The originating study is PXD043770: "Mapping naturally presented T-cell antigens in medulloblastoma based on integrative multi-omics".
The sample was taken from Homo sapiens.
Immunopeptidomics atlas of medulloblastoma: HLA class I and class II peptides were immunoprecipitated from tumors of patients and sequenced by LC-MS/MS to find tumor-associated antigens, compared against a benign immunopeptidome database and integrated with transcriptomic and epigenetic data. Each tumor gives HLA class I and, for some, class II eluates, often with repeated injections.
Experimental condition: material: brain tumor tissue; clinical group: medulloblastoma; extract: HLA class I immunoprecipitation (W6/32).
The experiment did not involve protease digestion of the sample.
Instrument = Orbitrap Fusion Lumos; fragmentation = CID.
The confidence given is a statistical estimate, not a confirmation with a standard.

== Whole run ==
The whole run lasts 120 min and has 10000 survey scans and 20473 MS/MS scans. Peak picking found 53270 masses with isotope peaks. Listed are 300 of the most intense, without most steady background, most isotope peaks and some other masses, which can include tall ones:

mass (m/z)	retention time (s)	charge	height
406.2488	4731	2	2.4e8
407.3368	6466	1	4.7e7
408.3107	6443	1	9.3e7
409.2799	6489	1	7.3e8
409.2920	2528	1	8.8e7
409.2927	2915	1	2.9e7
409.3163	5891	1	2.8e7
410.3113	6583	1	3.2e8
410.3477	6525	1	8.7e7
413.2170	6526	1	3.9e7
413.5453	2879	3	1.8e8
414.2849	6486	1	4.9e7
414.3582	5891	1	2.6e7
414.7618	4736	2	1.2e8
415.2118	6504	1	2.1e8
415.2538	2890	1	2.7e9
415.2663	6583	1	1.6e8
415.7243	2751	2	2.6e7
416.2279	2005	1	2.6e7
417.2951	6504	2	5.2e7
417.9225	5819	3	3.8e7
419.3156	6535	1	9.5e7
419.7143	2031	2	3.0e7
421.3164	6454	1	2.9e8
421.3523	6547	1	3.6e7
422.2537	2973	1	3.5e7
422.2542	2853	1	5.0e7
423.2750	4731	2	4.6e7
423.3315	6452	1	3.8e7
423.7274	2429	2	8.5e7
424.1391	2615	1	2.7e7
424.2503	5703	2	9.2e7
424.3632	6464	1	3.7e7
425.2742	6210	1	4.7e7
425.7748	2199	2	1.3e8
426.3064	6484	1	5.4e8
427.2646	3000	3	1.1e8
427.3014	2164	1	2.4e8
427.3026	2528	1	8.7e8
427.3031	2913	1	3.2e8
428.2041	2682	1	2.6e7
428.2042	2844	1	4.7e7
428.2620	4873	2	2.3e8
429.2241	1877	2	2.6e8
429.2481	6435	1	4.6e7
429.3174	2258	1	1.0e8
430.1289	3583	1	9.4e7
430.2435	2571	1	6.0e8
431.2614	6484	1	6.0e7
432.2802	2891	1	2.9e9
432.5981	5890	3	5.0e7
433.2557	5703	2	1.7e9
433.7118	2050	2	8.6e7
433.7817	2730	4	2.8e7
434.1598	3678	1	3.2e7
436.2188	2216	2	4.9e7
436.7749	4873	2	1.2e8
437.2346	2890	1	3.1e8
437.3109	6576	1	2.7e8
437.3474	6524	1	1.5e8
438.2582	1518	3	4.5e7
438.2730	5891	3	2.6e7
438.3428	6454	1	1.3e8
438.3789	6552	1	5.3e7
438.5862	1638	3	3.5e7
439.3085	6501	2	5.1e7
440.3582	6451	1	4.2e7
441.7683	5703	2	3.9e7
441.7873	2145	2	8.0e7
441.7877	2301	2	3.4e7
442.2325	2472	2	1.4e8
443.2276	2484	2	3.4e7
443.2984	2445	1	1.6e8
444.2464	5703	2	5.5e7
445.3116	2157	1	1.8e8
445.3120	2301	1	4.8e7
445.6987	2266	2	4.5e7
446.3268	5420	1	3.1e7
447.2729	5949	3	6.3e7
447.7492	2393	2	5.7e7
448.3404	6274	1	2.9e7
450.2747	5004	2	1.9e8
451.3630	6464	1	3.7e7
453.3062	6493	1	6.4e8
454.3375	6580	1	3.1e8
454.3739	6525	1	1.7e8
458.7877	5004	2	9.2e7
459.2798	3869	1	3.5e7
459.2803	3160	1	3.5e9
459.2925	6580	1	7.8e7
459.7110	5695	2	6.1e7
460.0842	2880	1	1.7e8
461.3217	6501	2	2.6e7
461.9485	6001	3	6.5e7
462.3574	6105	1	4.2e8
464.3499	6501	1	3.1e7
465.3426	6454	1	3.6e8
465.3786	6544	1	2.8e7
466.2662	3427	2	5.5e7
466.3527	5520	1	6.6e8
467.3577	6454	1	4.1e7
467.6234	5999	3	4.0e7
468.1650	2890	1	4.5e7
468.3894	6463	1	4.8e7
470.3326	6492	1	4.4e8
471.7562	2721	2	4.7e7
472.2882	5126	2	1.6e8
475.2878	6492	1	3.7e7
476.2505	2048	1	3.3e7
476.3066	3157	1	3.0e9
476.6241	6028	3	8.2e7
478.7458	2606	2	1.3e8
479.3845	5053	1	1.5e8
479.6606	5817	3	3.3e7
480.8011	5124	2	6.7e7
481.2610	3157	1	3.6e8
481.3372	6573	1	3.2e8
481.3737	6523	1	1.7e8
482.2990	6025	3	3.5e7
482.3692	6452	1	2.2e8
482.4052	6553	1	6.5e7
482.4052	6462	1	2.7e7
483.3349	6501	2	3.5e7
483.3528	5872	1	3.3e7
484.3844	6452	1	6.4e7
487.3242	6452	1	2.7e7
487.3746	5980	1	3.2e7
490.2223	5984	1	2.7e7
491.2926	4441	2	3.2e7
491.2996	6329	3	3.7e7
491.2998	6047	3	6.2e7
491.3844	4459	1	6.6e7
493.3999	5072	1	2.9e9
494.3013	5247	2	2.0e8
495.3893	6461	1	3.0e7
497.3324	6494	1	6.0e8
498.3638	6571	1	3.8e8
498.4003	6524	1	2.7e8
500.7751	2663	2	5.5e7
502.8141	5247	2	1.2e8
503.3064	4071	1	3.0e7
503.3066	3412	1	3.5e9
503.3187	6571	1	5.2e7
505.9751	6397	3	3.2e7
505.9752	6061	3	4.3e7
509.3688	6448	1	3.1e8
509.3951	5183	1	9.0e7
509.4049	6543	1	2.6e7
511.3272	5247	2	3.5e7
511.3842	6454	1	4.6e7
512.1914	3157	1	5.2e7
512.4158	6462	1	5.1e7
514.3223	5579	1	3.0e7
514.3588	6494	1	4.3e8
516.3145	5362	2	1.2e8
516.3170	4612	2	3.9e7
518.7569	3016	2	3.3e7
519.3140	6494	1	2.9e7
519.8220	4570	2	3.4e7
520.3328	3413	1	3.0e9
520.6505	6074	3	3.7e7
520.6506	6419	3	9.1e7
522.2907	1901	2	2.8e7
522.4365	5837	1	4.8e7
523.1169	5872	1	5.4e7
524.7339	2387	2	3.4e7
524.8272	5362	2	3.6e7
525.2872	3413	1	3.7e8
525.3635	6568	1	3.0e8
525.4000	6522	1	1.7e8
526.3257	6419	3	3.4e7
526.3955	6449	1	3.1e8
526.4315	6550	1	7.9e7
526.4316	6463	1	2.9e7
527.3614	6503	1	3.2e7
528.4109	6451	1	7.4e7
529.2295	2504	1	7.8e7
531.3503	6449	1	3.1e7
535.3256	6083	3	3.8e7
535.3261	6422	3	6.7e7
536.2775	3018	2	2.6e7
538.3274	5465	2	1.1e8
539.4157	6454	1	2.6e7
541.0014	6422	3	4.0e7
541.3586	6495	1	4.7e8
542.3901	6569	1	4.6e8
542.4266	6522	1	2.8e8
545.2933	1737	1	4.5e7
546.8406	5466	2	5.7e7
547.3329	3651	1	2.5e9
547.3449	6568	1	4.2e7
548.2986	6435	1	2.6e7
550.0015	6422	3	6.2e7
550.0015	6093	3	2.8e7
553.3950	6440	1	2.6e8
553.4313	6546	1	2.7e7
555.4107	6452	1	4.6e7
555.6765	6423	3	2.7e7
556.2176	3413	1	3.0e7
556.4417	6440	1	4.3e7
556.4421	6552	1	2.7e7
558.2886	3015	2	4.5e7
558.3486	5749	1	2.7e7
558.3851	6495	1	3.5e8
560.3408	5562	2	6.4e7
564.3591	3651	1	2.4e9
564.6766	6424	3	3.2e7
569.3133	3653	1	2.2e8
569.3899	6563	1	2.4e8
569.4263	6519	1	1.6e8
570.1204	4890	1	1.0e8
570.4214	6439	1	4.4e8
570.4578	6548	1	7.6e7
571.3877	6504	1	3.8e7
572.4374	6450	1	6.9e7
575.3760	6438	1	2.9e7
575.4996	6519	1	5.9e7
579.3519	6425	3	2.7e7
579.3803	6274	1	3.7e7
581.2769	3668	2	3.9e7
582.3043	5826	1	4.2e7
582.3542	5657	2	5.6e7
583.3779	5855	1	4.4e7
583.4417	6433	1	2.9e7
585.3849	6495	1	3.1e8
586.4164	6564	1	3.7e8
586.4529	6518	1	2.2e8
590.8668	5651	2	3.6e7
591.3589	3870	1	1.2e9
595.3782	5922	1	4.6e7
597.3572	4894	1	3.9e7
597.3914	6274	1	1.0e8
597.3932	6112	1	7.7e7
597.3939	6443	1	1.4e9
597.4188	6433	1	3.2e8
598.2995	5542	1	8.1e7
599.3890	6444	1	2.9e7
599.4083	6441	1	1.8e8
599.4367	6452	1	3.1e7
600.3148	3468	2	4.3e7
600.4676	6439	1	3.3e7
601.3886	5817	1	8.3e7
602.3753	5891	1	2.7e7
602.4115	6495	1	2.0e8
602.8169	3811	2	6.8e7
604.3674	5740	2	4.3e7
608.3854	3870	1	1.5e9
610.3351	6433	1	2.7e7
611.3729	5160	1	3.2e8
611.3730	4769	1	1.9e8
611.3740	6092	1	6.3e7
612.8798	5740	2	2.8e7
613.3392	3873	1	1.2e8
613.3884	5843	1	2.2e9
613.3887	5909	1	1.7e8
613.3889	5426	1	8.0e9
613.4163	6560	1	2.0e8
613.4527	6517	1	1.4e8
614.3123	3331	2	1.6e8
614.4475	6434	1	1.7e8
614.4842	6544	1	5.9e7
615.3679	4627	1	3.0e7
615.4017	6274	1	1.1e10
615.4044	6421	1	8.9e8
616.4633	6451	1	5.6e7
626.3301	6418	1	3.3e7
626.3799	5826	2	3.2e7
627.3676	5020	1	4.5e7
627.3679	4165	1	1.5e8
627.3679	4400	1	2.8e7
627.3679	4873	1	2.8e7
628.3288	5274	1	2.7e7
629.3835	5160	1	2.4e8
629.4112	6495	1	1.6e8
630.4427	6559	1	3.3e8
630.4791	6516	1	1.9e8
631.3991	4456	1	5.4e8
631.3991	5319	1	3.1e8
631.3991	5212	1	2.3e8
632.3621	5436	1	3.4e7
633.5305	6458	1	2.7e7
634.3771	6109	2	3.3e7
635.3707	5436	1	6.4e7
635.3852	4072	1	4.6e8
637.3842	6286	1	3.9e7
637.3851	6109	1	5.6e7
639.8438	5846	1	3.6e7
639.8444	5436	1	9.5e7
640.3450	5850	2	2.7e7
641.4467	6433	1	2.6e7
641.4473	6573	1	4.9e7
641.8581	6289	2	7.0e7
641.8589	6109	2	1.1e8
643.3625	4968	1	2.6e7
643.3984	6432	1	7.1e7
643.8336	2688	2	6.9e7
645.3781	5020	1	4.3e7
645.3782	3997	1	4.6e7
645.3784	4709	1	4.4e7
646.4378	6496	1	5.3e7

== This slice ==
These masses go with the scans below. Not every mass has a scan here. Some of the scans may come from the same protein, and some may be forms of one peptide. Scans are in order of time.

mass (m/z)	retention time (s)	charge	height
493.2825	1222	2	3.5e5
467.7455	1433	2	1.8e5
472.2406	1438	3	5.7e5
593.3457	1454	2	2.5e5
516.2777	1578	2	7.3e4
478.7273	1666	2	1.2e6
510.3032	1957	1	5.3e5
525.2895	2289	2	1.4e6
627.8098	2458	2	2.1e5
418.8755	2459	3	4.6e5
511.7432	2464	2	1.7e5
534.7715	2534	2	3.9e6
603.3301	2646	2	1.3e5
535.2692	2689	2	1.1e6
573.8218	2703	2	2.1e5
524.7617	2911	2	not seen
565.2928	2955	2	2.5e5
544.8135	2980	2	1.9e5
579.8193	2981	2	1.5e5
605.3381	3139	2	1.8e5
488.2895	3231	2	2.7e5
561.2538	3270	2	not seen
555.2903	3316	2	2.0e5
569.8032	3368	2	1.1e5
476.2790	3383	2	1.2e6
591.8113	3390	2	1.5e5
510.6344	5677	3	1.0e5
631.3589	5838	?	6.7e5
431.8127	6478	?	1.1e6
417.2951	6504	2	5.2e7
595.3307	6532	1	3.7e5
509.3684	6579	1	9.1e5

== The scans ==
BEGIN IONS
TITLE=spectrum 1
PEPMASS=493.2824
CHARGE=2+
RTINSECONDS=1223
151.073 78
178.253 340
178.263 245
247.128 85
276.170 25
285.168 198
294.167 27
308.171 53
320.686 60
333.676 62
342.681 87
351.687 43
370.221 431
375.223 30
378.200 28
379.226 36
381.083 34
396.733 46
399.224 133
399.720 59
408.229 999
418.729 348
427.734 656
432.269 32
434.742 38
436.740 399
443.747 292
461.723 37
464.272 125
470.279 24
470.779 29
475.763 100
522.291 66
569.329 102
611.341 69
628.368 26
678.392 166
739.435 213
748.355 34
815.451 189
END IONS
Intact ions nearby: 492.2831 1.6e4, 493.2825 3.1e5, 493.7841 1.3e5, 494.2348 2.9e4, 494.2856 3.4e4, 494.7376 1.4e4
Assignments: 247.128 is y2, 375.223 is y3, 522.291 is y4, 678.392 is y5, 815.451 is y6, 408.229 is y6(2+), 443.747 is y7(2+), 308.171 is b3, 464.272 is b4, 611.341 is b5, 739.435 is b6, 370.221 is b6(2+), 427.734 is b7(2+), 399.224 is y6-H2O(2+), 399.720 is y6-NH3(2+), 434.742 is y7-H2O(2+), 418.729 is b7-H2O(2+), 276.170 is internal FK, 294.167 is internal HR, 432.269 is internal RFK, 569.329 is internal HRFK
Rank 1: VAHRFKDL
Estimated confidence: 0.99

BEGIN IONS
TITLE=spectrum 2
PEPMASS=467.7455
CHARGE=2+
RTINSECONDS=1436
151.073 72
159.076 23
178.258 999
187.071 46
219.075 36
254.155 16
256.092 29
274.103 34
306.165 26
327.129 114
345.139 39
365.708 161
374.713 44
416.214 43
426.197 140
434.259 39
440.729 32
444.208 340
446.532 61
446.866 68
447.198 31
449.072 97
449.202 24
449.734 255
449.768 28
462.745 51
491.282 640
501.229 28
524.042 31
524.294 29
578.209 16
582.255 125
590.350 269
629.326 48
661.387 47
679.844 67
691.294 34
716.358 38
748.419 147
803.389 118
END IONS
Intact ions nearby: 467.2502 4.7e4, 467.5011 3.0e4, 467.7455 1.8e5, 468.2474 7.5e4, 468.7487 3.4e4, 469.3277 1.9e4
Assignments: 306.165 is y3, 434.259 is y4, 491.282 is y5, 590.350 is y6, 661.387 is y7, 748.419 is y8, 374.713 is y8(2+), 187.071 is b2, 274.103 is b3, 345.139 is b4, 444.208 is b5, 501.229 is b6, 629.326 is b7, 716.358 is b8, 803.389 is b9, 365.708 is y8-H2O(2+), 256.092 is b3-H2O, 327.129 is b4-H2O, 426.197 is b5-H2O, 159.076 is a2, 416.214 is a5
Rank 1: GESAVGKSSL
Estimated confidence: 0.99

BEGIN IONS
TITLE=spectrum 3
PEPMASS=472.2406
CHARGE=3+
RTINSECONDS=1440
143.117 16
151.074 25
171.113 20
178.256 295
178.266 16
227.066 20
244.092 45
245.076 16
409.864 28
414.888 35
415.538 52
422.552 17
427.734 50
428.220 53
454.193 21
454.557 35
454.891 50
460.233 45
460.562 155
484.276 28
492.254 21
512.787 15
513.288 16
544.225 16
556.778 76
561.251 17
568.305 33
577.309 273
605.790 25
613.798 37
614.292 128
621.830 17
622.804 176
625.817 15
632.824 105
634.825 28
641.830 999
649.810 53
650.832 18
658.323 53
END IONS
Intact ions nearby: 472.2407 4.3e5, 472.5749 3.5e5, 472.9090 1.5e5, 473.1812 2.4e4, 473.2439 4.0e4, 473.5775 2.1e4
Against scan 1, this peptide measures about 429.15 Da heavier. Recurring here: that scan's b7(2+). Moved by the same mass, divided by the ion's charge: that scan's y6(2+) to 622.804 (y10(2+) here), y7(2+) to 658.323 (y11(2+) here).
Assignments: 561.251 is y5, 622.804 is y10(2+), 415.538 is y10(3+), 658.323 is y11(2+), 171.113 is b2, 427.734 is b7(2+), 484.276 is b8(2+), 512.787 is b9(2+), 577.309 is b10(2+), 641.830 is b11(2+), 244.092 is y2-H2O, 245.076 is y2-NH3, 544.225 is y5-NH3, 613.798 is y10-H2O(2+), 614.292 is y10-NH3(2+), 649.810 is y11-NH3(2+), 568.305 is b10-H2O(2+), 632.824 is b11-H2O(2+), 143.117 is a2, 513.288 is b9(2+) 13C
Rank 1: VAHRFKDLGEEN
Estimated confidence: 0.99

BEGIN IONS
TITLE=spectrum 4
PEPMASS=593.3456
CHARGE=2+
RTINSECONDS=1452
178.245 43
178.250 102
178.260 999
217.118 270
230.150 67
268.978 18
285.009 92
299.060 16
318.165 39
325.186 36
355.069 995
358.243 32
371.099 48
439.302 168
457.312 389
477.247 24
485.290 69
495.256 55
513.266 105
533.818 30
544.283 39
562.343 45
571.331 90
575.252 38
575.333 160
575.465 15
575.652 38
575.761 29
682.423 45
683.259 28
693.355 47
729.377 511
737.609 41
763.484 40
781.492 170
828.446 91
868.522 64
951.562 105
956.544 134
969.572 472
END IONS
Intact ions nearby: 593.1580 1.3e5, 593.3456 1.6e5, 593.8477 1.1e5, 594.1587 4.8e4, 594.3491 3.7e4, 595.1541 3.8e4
Assignments: 217.118 is y2, 318.165 is y3, 729.377 is y7, 828.446 is y8, 956.544 is y9, 230.150 is b2, 358.243 is b3, 457.312 is b4, 682.423 is b6, 781.492 is b7, 868.522 is b8, 969.572 is b9, 485.290 is b9(2+), 533.818 is b10(2+), 439.302 is b4-H2O, 763.484 is b7-H2O, 951.562 is b9-H2O, 325.186 is internal VPQ, 513.266 is internal PQVST
Rank 1: TKKVPQVSTPT
Estimated confidence: 0.99

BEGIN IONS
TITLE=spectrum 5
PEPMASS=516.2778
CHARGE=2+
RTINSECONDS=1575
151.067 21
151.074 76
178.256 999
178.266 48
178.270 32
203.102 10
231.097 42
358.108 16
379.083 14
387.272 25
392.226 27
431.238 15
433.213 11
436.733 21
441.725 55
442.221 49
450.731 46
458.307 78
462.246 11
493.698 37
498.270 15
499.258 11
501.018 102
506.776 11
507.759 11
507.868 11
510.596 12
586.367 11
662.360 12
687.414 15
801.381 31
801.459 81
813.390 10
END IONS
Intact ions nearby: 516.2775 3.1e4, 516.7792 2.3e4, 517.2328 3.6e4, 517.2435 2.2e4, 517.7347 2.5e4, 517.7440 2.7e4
Assignments: 387.272 is y3, 458.307 is y4, 586.367 is y5, 687.414 is y6, 801.459 is y7, 231.097 is b2, 801.381 is b7, 450.731 is b8(2+), 392.226 is y7-H2O(2+), 441.725 is b8-H2O(2+), 442.221 is b8-NH3(2+), 203.102 is a2, 507.759 is p-NH3(2+)
Rank 1: TENTQARVL
Estimated confidence: 0.99

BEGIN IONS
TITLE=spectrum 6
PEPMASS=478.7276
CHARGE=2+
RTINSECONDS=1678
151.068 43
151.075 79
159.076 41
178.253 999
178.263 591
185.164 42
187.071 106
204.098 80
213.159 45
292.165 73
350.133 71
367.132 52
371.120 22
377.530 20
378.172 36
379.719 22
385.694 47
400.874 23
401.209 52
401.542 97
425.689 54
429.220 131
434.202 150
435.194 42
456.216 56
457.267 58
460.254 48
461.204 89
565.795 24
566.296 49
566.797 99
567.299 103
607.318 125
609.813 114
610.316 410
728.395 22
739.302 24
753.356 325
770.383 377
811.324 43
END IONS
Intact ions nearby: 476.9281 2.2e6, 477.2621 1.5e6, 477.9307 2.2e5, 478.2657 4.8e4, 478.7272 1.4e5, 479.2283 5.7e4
Assignments: 204.098 is y2, 607.318 is y5, 770.383 is y6, 385.694 is y6(2+), 187.071 is b2, 350.133 is b3, 753.356 is b6, 434.202 is b7(2+), 461.204 is b4-NH3, 425.689 is b7-NH3(2+), 159.076 is a2
Rank 1: GEYKFQNA
Estimated confidence: 0.95

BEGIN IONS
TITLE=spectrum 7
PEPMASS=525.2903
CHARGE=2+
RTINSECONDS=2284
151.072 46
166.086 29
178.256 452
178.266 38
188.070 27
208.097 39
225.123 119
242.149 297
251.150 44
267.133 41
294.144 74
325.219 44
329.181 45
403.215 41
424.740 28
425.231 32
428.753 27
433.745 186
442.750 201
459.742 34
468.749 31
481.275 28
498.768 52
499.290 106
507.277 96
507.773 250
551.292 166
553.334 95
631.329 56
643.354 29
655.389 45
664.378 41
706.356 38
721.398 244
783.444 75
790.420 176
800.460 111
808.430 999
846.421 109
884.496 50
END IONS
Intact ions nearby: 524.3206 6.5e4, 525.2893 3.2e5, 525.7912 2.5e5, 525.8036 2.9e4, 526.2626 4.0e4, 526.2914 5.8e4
Assignments: 166.086 is y1, 267.133 is y2, 551.292 is y4, 664.378 is y5, 721.398 is y6, 808.430 is y7, 468.749 is y8(2+), 242.149 is b2, 329.181 is b3, 499.290 is b5, 655.389 is b6, 783.444 is b7, 884.496 is b8, 442.750 is b8(2+), 790.420 is y7-H2O, 459.742 is y8-H2O(2+), 225.123 is b2-NH3, 481.275 is b5-H2O, 433.745 is b8-H2O(2+)
Rank 1: LQSGIRQTF
Estimated confidence: 0.99

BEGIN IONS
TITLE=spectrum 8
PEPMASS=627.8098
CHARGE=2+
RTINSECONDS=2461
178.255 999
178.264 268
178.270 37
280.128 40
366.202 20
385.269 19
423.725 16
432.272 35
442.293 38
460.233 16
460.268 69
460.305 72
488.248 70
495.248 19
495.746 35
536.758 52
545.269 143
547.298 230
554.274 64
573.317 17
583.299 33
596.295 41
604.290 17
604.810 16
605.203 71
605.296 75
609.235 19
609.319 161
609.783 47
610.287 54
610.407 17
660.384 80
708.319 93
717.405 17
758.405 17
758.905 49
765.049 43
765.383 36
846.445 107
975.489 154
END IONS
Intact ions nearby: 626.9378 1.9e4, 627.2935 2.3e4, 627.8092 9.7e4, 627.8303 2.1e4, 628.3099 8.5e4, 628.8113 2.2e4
Assignments: 280.128 is y2, 708.319 is y6, 432.272 is b3, 547.298 is b4, 660.384 is b5, 717.405 is b6, 846.445 is b7, 423.725 is b7(2+), 975.489 is b8, 488.248 is b8(2+), 545.269 is b9(2+), 536.758 is b9-NH3(2+)
Rank 1: RFKDLGEENF
Estimated confidence: 0.99

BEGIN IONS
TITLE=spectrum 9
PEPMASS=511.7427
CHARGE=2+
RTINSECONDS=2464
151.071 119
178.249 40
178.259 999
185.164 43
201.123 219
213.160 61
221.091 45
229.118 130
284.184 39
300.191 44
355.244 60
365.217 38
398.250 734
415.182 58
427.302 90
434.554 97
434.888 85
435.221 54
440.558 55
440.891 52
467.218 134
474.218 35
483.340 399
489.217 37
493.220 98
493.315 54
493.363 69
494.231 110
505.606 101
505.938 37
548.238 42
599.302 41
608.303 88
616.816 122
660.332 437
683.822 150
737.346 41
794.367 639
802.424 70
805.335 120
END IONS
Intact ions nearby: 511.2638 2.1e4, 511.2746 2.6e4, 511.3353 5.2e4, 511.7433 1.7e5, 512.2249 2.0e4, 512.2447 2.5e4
Assignments: 365.217 is y3, 608.303 is y5, 737.346 is y6, 794.367 is y7, 229.118 is b2, 415.182 is b4, 805.335 is b7, 467.218 is b8(2+), 201.123 is a2
Rank 1: DLGEENFKA
Estimated confidence: 0.99

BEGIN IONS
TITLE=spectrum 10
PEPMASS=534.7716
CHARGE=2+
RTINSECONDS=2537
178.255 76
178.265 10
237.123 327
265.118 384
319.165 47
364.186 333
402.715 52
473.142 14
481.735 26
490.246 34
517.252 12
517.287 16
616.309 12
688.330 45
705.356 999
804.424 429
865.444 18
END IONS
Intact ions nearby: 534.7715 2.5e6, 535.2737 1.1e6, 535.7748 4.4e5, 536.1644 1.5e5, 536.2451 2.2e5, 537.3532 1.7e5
Assignments: 705.356 is y6, 804.424 is y7, 402.715 is y7(2+), 265.118 is b2, 364.186 is b3, 865.444 is b7, 490.246 is b8(2+), 688.330 is y6-NH3, 481.735 is b8-NH3(2+), 237.123 is a2, 616.309 is internal PKEFN
Rank 1: TYVPKEFNA
Estimated confidence: 0.99

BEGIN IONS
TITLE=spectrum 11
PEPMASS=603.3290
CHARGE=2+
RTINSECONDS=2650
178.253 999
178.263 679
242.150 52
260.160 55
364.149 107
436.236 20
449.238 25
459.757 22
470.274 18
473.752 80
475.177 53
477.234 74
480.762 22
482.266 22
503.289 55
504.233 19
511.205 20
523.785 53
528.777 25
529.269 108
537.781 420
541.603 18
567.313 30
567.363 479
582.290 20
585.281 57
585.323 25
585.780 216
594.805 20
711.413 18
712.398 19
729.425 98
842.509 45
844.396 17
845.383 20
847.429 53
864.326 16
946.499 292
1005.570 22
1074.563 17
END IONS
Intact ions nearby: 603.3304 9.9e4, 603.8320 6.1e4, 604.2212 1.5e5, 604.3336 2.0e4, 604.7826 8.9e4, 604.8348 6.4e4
Assignments: 260.160 is y2, 729.425 is y6, 842.509 is y7, 1005.570 is y8, 503.289 is y8(2+), 364.149 is b3, 477.234 is b4, 847.429 is b7, 946.499 is b8, 473.752 is b8(2+), 1074.563 is b9, 537.781 is b9(2+), 242.150 is y2-H2O, 712.398 is y6-NH3, 528.777 is b9-H2O(2+), 529.269 is b9-NH3(2+), 449.238 is a4, 470.274 is internal QKNV
Rank 1: AEYIQKNVQL
Estimated confidence: 0.99

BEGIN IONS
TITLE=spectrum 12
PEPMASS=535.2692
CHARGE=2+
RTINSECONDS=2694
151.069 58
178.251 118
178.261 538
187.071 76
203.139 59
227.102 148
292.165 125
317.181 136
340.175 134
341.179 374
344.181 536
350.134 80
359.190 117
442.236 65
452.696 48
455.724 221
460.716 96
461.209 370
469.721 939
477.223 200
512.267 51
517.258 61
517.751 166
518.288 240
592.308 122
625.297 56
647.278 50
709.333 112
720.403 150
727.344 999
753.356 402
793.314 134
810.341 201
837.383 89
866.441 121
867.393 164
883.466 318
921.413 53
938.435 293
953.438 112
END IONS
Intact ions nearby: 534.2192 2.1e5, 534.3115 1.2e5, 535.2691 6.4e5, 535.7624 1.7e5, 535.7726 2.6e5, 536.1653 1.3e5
Relative to scan 6, this peptide measures about 113.08 Da heavier. Shared peaks include that scan's b2, b3 and b6. Moved by the same mass, divided by the ion's charge: that scan's y2 to 317.181 (y3 here), y5 to 720.403 (y6 here), y6 to 883.466 (y7 here), y6(2+) to 442.236 (y7(2+) here).
Assignments: 203.139 is y2, 317.181 is y3, 592.308 is y5, 720.403 is y6, 883.466 is y7, 442.236 is y7(2+), 187.071 is b2, 350.134 is b3, 625.297 is b5, 753.356 is b6, 867.393 is b7, 938.435 is b8, 469.721 is b8(2+), 866.441 is y7-NH3, 921.413 is b8-NH3, 460.716 is b8-H2O(2+), 292.165 is internal YK
Rank 1: GEYKFQNAL
Estimated confidence: 0.99

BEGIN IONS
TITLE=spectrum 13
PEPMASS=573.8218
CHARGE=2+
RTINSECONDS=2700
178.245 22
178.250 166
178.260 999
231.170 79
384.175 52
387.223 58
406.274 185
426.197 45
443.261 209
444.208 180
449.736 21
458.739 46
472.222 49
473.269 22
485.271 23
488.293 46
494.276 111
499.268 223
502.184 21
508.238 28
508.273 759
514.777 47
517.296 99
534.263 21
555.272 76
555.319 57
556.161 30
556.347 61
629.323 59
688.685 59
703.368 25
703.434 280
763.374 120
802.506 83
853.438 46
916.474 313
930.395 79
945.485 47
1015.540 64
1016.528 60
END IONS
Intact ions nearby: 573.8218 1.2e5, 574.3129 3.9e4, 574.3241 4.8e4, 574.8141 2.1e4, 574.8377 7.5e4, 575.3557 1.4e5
Relative to scan 2, the neutral mass is about 212.15 Da heavier. Shared peaks include scan 2's b5 and b7. Shifted by that mass: that scan's b9 to 1015.540 (b11 here), y5 to 703.434 (y7 here), y6 to 802.506 (y8 here).
Assignments: 231.170 is y2, 703.434 is y7, 802.506 is y8, 444.208 is b5, 629.323 is b7, 916.474 is b10, 458.739 is b10(2+), 1015.540 is b11, 508.273 is b11(2+), 426.197 is b5-H2O, 449.736 is b10-H2O(2+), 499.268 is b11-H2O(2+), 387.223 is internal SSLV
Rank 1: GESAVGKSSLVL
Estimated confidence: 0.90

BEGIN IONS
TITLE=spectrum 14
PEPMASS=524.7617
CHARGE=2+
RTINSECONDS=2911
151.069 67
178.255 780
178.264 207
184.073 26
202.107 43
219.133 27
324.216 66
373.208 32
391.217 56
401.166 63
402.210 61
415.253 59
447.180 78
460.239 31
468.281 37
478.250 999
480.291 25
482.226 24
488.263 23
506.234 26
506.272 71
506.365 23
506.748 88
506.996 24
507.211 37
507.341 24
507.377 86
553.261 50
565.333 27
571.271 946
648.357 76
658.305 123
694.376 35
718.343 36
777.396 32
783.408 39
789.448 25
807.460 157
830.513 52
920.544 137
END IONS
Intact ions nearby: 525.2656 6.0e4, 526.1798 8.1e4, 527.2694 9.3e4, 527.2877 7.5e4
Assignments: 391.217 is y4, 478.250 is y5, 648.357 is y7, 777.396 is y8, 401.166 is b4, 571.271 is b6, 658.305 is b7, 373.208 is y4-H2O, 460.239 is y5-H2O, 553.261 is b6-H2O
Rank 1: AEAEGLSGTTL
Estimated confidence: 0.90
Likely also present: KLLEKAFSI (2+, m/z 524.82): 219.133 is y2, 565.333 is y5, 694.376 is y6, 807.460 is y7, 830.513 is b7, 920.544 is y8

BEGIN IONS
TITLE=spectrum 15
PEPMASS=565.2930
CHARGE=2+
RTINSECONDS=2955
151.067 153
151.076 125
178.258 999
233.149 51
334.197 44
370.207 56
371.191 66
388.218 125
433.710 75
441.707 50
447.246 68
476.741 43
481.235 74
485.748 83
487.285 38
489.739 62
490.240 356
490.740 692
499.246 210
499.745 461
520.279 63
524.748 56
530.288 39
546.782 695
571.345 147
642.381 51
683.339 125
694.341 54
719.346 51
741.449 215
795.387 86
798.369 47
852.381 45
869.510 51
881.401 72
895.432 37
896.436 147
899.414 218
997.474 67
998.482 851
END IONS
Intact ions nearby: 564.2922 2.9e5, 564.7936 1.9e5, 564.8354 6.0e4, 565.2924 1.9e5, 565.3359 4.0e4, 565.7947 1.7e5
Assignments: 447.246 is y4, 520.279 is b4, 683.339 is b5, 798.369 is b6, 899.414 is b7, 998.482 is b8, 499.745 is b8(2+), 881.401 is b7-H2O, 490.740 is b8-H2O(2+)
Rank 1: KVYEYDTVI
Estimated confidence: 0.99

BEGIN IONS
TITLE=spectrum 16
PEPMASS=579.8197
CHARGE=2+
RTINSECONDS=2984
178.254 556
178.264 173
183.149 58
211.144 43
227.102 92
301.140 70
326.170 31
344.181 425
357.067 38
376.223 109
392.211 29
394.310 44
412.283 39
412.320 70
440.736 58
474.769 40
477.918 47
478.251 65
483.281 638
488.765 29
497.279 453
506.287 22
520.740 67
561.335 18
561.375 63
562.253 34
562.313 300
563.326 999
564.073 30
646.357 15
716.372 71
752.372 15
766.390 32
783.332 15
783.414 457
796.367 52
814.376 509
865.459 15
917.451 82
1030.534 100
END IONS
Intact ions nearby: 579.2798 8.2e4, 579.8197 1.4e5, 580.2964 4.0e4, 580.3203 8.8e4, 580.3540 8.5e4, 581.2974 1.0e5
Assignments: 376.223 is y3, 917.451 is y7, 1030.534 is y8, 646.357 is b5, 783.414 is b6, 392.211 is b6(2+), 440.736 is b7(2+), 497.279 is b8(2+), 752.372 is y6-H2O, 766.390 is b6-NH3, 488.765 is b8-NH3(2+)
Rank 1: KLFQEHPIF
Estimated confidence: 0.99

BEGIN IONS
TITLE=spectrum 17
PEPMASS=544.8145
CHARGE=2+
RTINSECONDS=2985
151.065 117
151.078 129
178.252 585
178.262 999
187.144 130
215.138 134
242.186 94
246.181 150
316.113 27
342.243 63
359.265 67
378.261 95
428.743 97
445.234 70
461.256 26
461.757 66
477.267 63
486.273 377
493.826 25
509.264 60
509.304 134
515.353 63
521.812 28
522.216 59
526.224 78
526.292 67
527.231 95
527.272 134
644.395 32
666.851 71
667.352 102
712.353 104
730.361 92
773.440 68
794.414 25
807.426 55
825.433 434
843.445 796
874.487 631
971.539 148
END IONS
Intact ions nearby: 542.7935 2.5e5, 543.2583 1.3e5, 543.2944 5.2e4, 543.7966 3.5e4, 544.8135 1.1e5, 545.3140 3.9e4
Assignments: 246.181 is y2, 359.265 is y3, 515.353 is y5, 644.395 is y6, 773.440 is y7, 874.487 is y8, 215.138 is b2, 730.361 is b7, 843.445 is b8, 971.539 is b9, 486.273 is b9(2+), 428.743 is y8-H2O(2+), 712.353 is b7-H2O, 825.433 is b8-H2O, 477.267 is b9-H2O(2+), 187.144 is a2, 242.186 is internal IK, 316.113 is internal EEG
Rank 1: TLTEEGVIKV
Estimated confidence: 0.99

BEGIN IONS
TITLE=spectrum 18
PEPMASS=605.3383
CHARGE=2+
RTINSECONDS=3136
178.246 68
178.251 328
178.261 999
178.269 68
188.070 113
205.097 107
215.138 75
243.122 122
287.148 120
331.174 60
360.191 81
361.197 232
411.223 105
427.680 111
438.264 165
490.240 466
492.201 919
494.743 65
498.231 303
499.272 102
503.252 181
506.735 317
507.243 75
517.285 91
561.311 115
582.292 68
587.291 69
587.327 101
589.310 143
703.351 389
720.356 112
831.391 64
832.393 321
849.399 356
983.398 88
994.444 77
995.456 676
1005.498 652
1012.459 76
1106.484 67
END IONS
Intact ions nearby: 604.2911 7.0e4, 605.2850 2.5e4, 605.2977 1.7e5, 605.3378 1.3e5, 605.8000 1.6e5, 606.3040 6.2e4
Assignments: none
Rank 1: unassigned
Several fragments fit a peptide of similar m/z: LTYENVERW (2+, m/z 605.30): 205.097 is y1, 215.138 is b2, 361.197 is y2, 490.240 is y3, 507.243 is b4, 589.310 is y4, 703.351 is y5, 720.356 is b6, 832.393 is y6, 849.399 is b7, 995.456 is y7, 1005.498 is b8

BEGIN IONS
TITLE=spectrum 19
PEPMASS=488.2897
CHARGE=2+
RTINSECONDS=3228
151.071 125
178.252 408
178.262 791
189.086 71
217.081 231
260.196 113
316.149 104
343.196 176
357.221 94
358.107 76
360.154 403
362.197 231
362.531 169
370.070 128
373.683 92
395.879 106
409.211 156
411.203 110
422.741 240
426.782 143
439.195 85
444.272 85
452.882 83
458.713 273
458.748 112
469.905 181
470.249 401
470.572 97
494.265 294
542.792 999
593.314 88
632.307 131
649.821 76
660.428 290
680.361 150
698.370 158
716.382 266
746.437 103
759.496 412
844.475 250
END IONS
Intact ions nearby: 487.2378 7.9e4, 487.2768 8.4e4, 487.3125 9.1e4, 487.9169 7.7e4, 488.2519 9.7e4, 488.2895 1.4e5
Assignments: 260.196 is y2, 660.428 is y6, 759.496 is y7, 217.081 is b2, 316.149 is b3, 716.382 is b7, 844.475 is b8, 422.741 is b8(2+), 698.370 is b7-H2O, 189.086 is a2
Rank 1: SEVSTVLKL
Estimated confidence: 0.99

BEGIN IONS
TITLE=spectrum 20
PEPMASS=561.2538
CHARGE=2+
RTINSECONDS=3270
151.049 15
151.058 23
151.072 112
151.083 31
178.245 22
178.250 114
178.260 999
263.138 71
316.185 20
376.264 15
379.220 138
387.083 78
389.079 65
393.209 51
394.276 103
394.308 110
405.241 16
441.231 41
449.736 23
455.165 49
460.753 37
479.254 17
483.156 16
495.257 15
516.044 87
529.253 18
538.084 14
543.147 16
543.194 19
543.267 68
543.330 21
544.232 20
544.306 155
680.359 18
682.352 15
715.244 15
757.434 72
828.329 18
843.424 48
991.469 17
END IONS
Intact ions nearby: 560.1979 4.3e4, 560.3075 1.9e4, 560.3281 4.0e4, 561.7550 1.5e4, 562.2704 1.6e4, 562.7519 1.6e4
Assignments: 680.359 is y6, 843.424 is y7, 715.244 is b6, 828.329 is b7, 529.253 is p-CH4SO(2+)
Rank 1: M[+15.9949]MYSGELKF
Estimated confidence: 0.65
Runners-up: MM[+15.9949]YSGELKF [0.25]
The fragments leave the site open.

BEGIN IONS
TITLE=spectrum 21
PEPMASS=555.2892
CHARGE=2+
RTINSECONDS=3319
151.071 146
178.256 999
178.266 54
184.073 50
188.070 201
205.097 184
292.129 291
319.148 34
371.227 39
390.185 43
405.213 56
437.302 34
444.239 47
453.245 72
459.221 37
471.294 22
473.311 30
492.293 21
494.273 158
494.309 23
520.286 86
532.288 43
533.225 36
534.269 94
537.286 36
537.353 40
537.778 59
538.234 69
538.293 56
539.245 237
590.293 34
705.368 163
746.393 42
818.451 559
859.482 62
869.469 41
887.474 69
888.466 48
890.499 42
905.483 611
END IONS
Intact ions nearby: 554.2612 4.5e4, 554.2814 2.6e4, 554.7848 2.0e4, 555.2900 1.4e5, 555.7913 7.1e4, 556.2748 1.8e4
Assignments: 205.097 is y1, 292.129 is y2, 405.213 is y3, 590.293 is y5, 746.393 is y6, 859.482 is y7, 520.286 is b4, 705.368 is b6, 818.451 is b7, 905.483 is b8, 453.245 is b8(2+), 887.474 is b8-H2O, 444.239 is b8-H2O(2+), 492.293 is a4
Rank 1: YSIRGQLSW
Estimated confidence: 0.99

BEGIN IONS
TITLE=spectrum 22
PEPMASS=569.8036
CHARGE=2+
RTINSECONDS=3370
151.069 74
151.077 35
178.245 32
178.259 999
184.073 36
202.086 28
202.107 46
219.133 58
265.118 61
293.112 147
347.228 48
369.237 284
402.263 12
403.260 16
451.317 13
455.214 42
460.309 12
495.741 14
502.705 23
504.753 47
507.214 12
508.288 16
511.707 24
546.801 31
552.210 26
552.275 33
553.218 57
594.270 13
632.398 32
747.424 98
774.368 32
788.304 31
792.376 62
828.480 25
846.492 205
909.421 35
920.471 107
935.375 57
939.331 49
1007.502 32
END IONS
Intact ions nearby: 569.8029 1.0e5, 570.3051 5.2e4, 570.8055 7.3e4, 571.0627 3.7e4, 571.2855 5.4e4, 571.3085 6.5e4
Assignments: 219.133 is y2, 347.228 is y3, 460.309 is y4, 632.398 is y6, 747.424 is y7, 846.492 is y8, 293.112 is b2, 792.376 is b7, 920.471 is b8, 1007.502 is b9, 828.480 is y8-H2O, 774.368 is b7-H2O, 495.741 is b9-NH3(2+), 265.118 is a2
Rank 1: YEVDATLKSL
Estimated confidence: 0.99

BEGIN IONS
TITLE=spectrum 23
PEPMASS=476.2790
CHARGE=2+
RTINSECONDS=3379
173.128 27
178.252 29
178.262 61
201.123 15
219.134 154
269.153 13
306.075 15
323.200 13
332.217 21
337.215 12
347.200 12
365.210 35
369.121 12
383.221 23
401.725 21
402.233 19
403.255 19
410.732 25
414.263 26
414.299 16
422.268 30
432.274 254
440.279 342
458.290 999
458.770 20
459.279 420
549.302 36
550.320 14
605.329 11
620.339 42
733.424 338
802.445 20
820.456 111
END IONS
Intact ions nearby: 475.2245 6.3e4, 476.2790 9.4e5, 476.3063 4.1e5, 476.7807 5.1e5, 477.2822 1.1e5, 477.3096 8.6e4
Assignments: 219.134 is y2, 332.217 is y3, 403.255 is y4, 550.320 is y5, 402.233 is b4, 549.302 is b5, 620.339 is b6, 733.424 is b7, 820.456 is b8, 410.732 is b8(2+), 201.123 is y2-H2O, 802.445 is b8-H2O, 401.725 is b8-H2O(2+)
Rank 1: KTATFAISI
Estimated confidence: 0.99

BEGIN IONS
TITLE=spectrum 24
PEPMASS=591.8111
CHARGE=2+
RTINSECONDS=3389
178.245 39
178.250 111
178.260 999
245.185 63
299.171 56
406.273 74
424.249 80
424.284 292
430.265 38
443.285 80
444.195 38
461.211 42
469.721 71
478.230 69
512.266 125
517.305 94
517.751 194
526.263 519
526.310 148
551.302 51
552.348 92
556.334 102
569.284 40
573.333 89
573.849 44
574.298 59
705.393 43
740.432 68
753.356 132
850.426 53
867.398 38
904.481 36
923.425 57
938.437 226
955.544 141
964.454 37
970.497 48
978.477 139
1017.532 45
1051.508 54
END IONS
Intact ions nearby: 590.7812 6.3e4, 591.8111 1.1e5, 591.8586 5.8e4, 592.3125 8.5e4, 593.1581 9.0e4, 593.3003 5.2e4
Against scan 12, the neutral mass is about 113.08 Da heavier. The peaks in common include that scan's b6, b7, b8 and b8(2+). Shifted by that mass: that scan's y3 to 430.265 (y4 here), y5 to 705.393 (y6 here).
Assignments: 245.185 is y2, 430.265 is y4, 705.393 is y6, 478.230 is b4, 753.356 is b6, 867.398 is b7, 938.437 is b8, 469.721 is b8(2+), 526.263 is b9(2+), 517.751 is b9-NH3(2+), 299.171 is internal NAL, 461.211 is internal FQNA
Rank 1: GEYKFQNALL
Estimated confidence: 0.99

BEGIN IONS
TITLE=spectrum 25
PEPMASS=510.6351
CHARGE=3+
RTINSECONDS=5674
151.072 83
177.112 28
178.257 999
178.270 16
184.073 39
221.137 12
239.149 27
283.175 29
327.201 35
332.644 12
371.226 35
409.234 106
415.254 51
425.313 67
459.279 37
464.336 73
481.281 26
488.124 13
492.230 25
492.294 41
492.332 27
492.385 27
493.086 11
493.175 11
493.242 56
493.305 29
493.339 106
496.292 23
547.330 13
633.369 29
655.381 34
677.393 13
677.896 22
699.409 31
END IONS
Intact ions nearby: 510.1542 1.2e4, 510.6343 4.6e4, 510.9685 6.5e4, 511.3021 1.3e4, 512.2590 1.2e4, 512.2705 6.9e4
Assignments: none
Rank 1: unassigned

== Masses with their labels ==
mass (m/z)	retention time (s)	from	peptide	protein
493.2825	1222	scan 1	VAHRFKDL	ALB
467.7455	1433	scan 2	GESAVGKSSL	RAB5A (or a close relative)
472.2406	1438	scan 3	VAHRFKDLGEEN	ALB
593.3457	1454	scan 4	TKKVPQVSTPT	ALB
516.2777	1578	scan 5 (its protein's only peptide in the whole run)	TENTQARVL	FKBP15 (rests on one peptide)
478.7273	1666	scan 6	GEYKFQNA	ALB
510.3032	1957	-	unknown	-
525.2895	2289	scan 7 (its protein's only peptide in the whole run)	LQSGIRQTF	FEZ1 (rests on one peptide)
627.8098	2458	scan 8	RFKDLGEENF	ALB
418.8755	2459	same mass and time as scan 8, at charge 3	RFKDLGEENF	ALB
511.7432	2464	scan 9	DLGEENFKA	ALB
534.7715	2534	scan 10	TYVPKEFNA	ALB
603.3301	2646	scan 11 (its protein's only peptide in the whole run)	AEYIQKNVQL	PSMB2 (rests on one peptide)
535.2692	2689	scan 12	GEYKFQNAL	ALB
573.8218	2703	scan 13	GESAVGKSSLVL	RAB5A (or a close relative)
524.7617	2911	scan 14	AEAEGLSGTTL	RABAC1
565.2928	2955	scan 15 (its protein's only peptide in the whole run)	KVYEYDTVI	COP1 (rests on one peptide)
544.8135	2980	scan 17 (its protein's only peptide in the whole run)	TLTEEGVIKV	GTPBP4 (rests on one peptide)
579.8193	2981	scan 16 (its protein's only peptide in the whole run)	KLFQEHPIF	SDS (rests on one peptide)
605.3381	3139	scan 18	unknown	-
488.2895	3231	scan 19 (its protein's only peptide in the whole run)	SEVSTVLKL	PKN1 (rests on one peptide)
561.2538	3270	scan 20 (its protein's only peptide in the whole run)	M[+15.9949]MYSGELKF (site uncertain)	IMPDH1 (or a close relative) (rests on one peptide)
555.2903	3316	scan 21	YSIRGQLSW	SMARCB1
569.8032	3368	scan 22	YEVDATLKSL	COL1A2
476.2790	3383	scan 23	KTATFAISI	EIF4A2 (or a close relative)
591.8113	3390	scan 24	GEYKFQNALL	ALB
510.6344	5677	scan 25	unknown	-
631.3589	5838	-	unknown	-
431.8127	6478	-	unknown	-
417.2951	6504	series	probably an ethoxylated polymer, one of a series with steps of C2H4O	-
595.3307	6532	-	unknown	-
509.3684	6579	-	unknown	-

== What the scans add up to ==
- Scans 1, 3, 4, 6, 8, 9, 10, 12 and 24: 9 peptides of Albumin (ALB, P02768). These scans cover residues 31-45, 423-432, 436-446 and 520-528 of its 609 residues.
- Scans 2 and 13: 2 peptides of Ras-related protein Rab-5A (RAB5A, P20339). These scans cover residues 27-38 of its 215 residues. Each could also come from a close relative.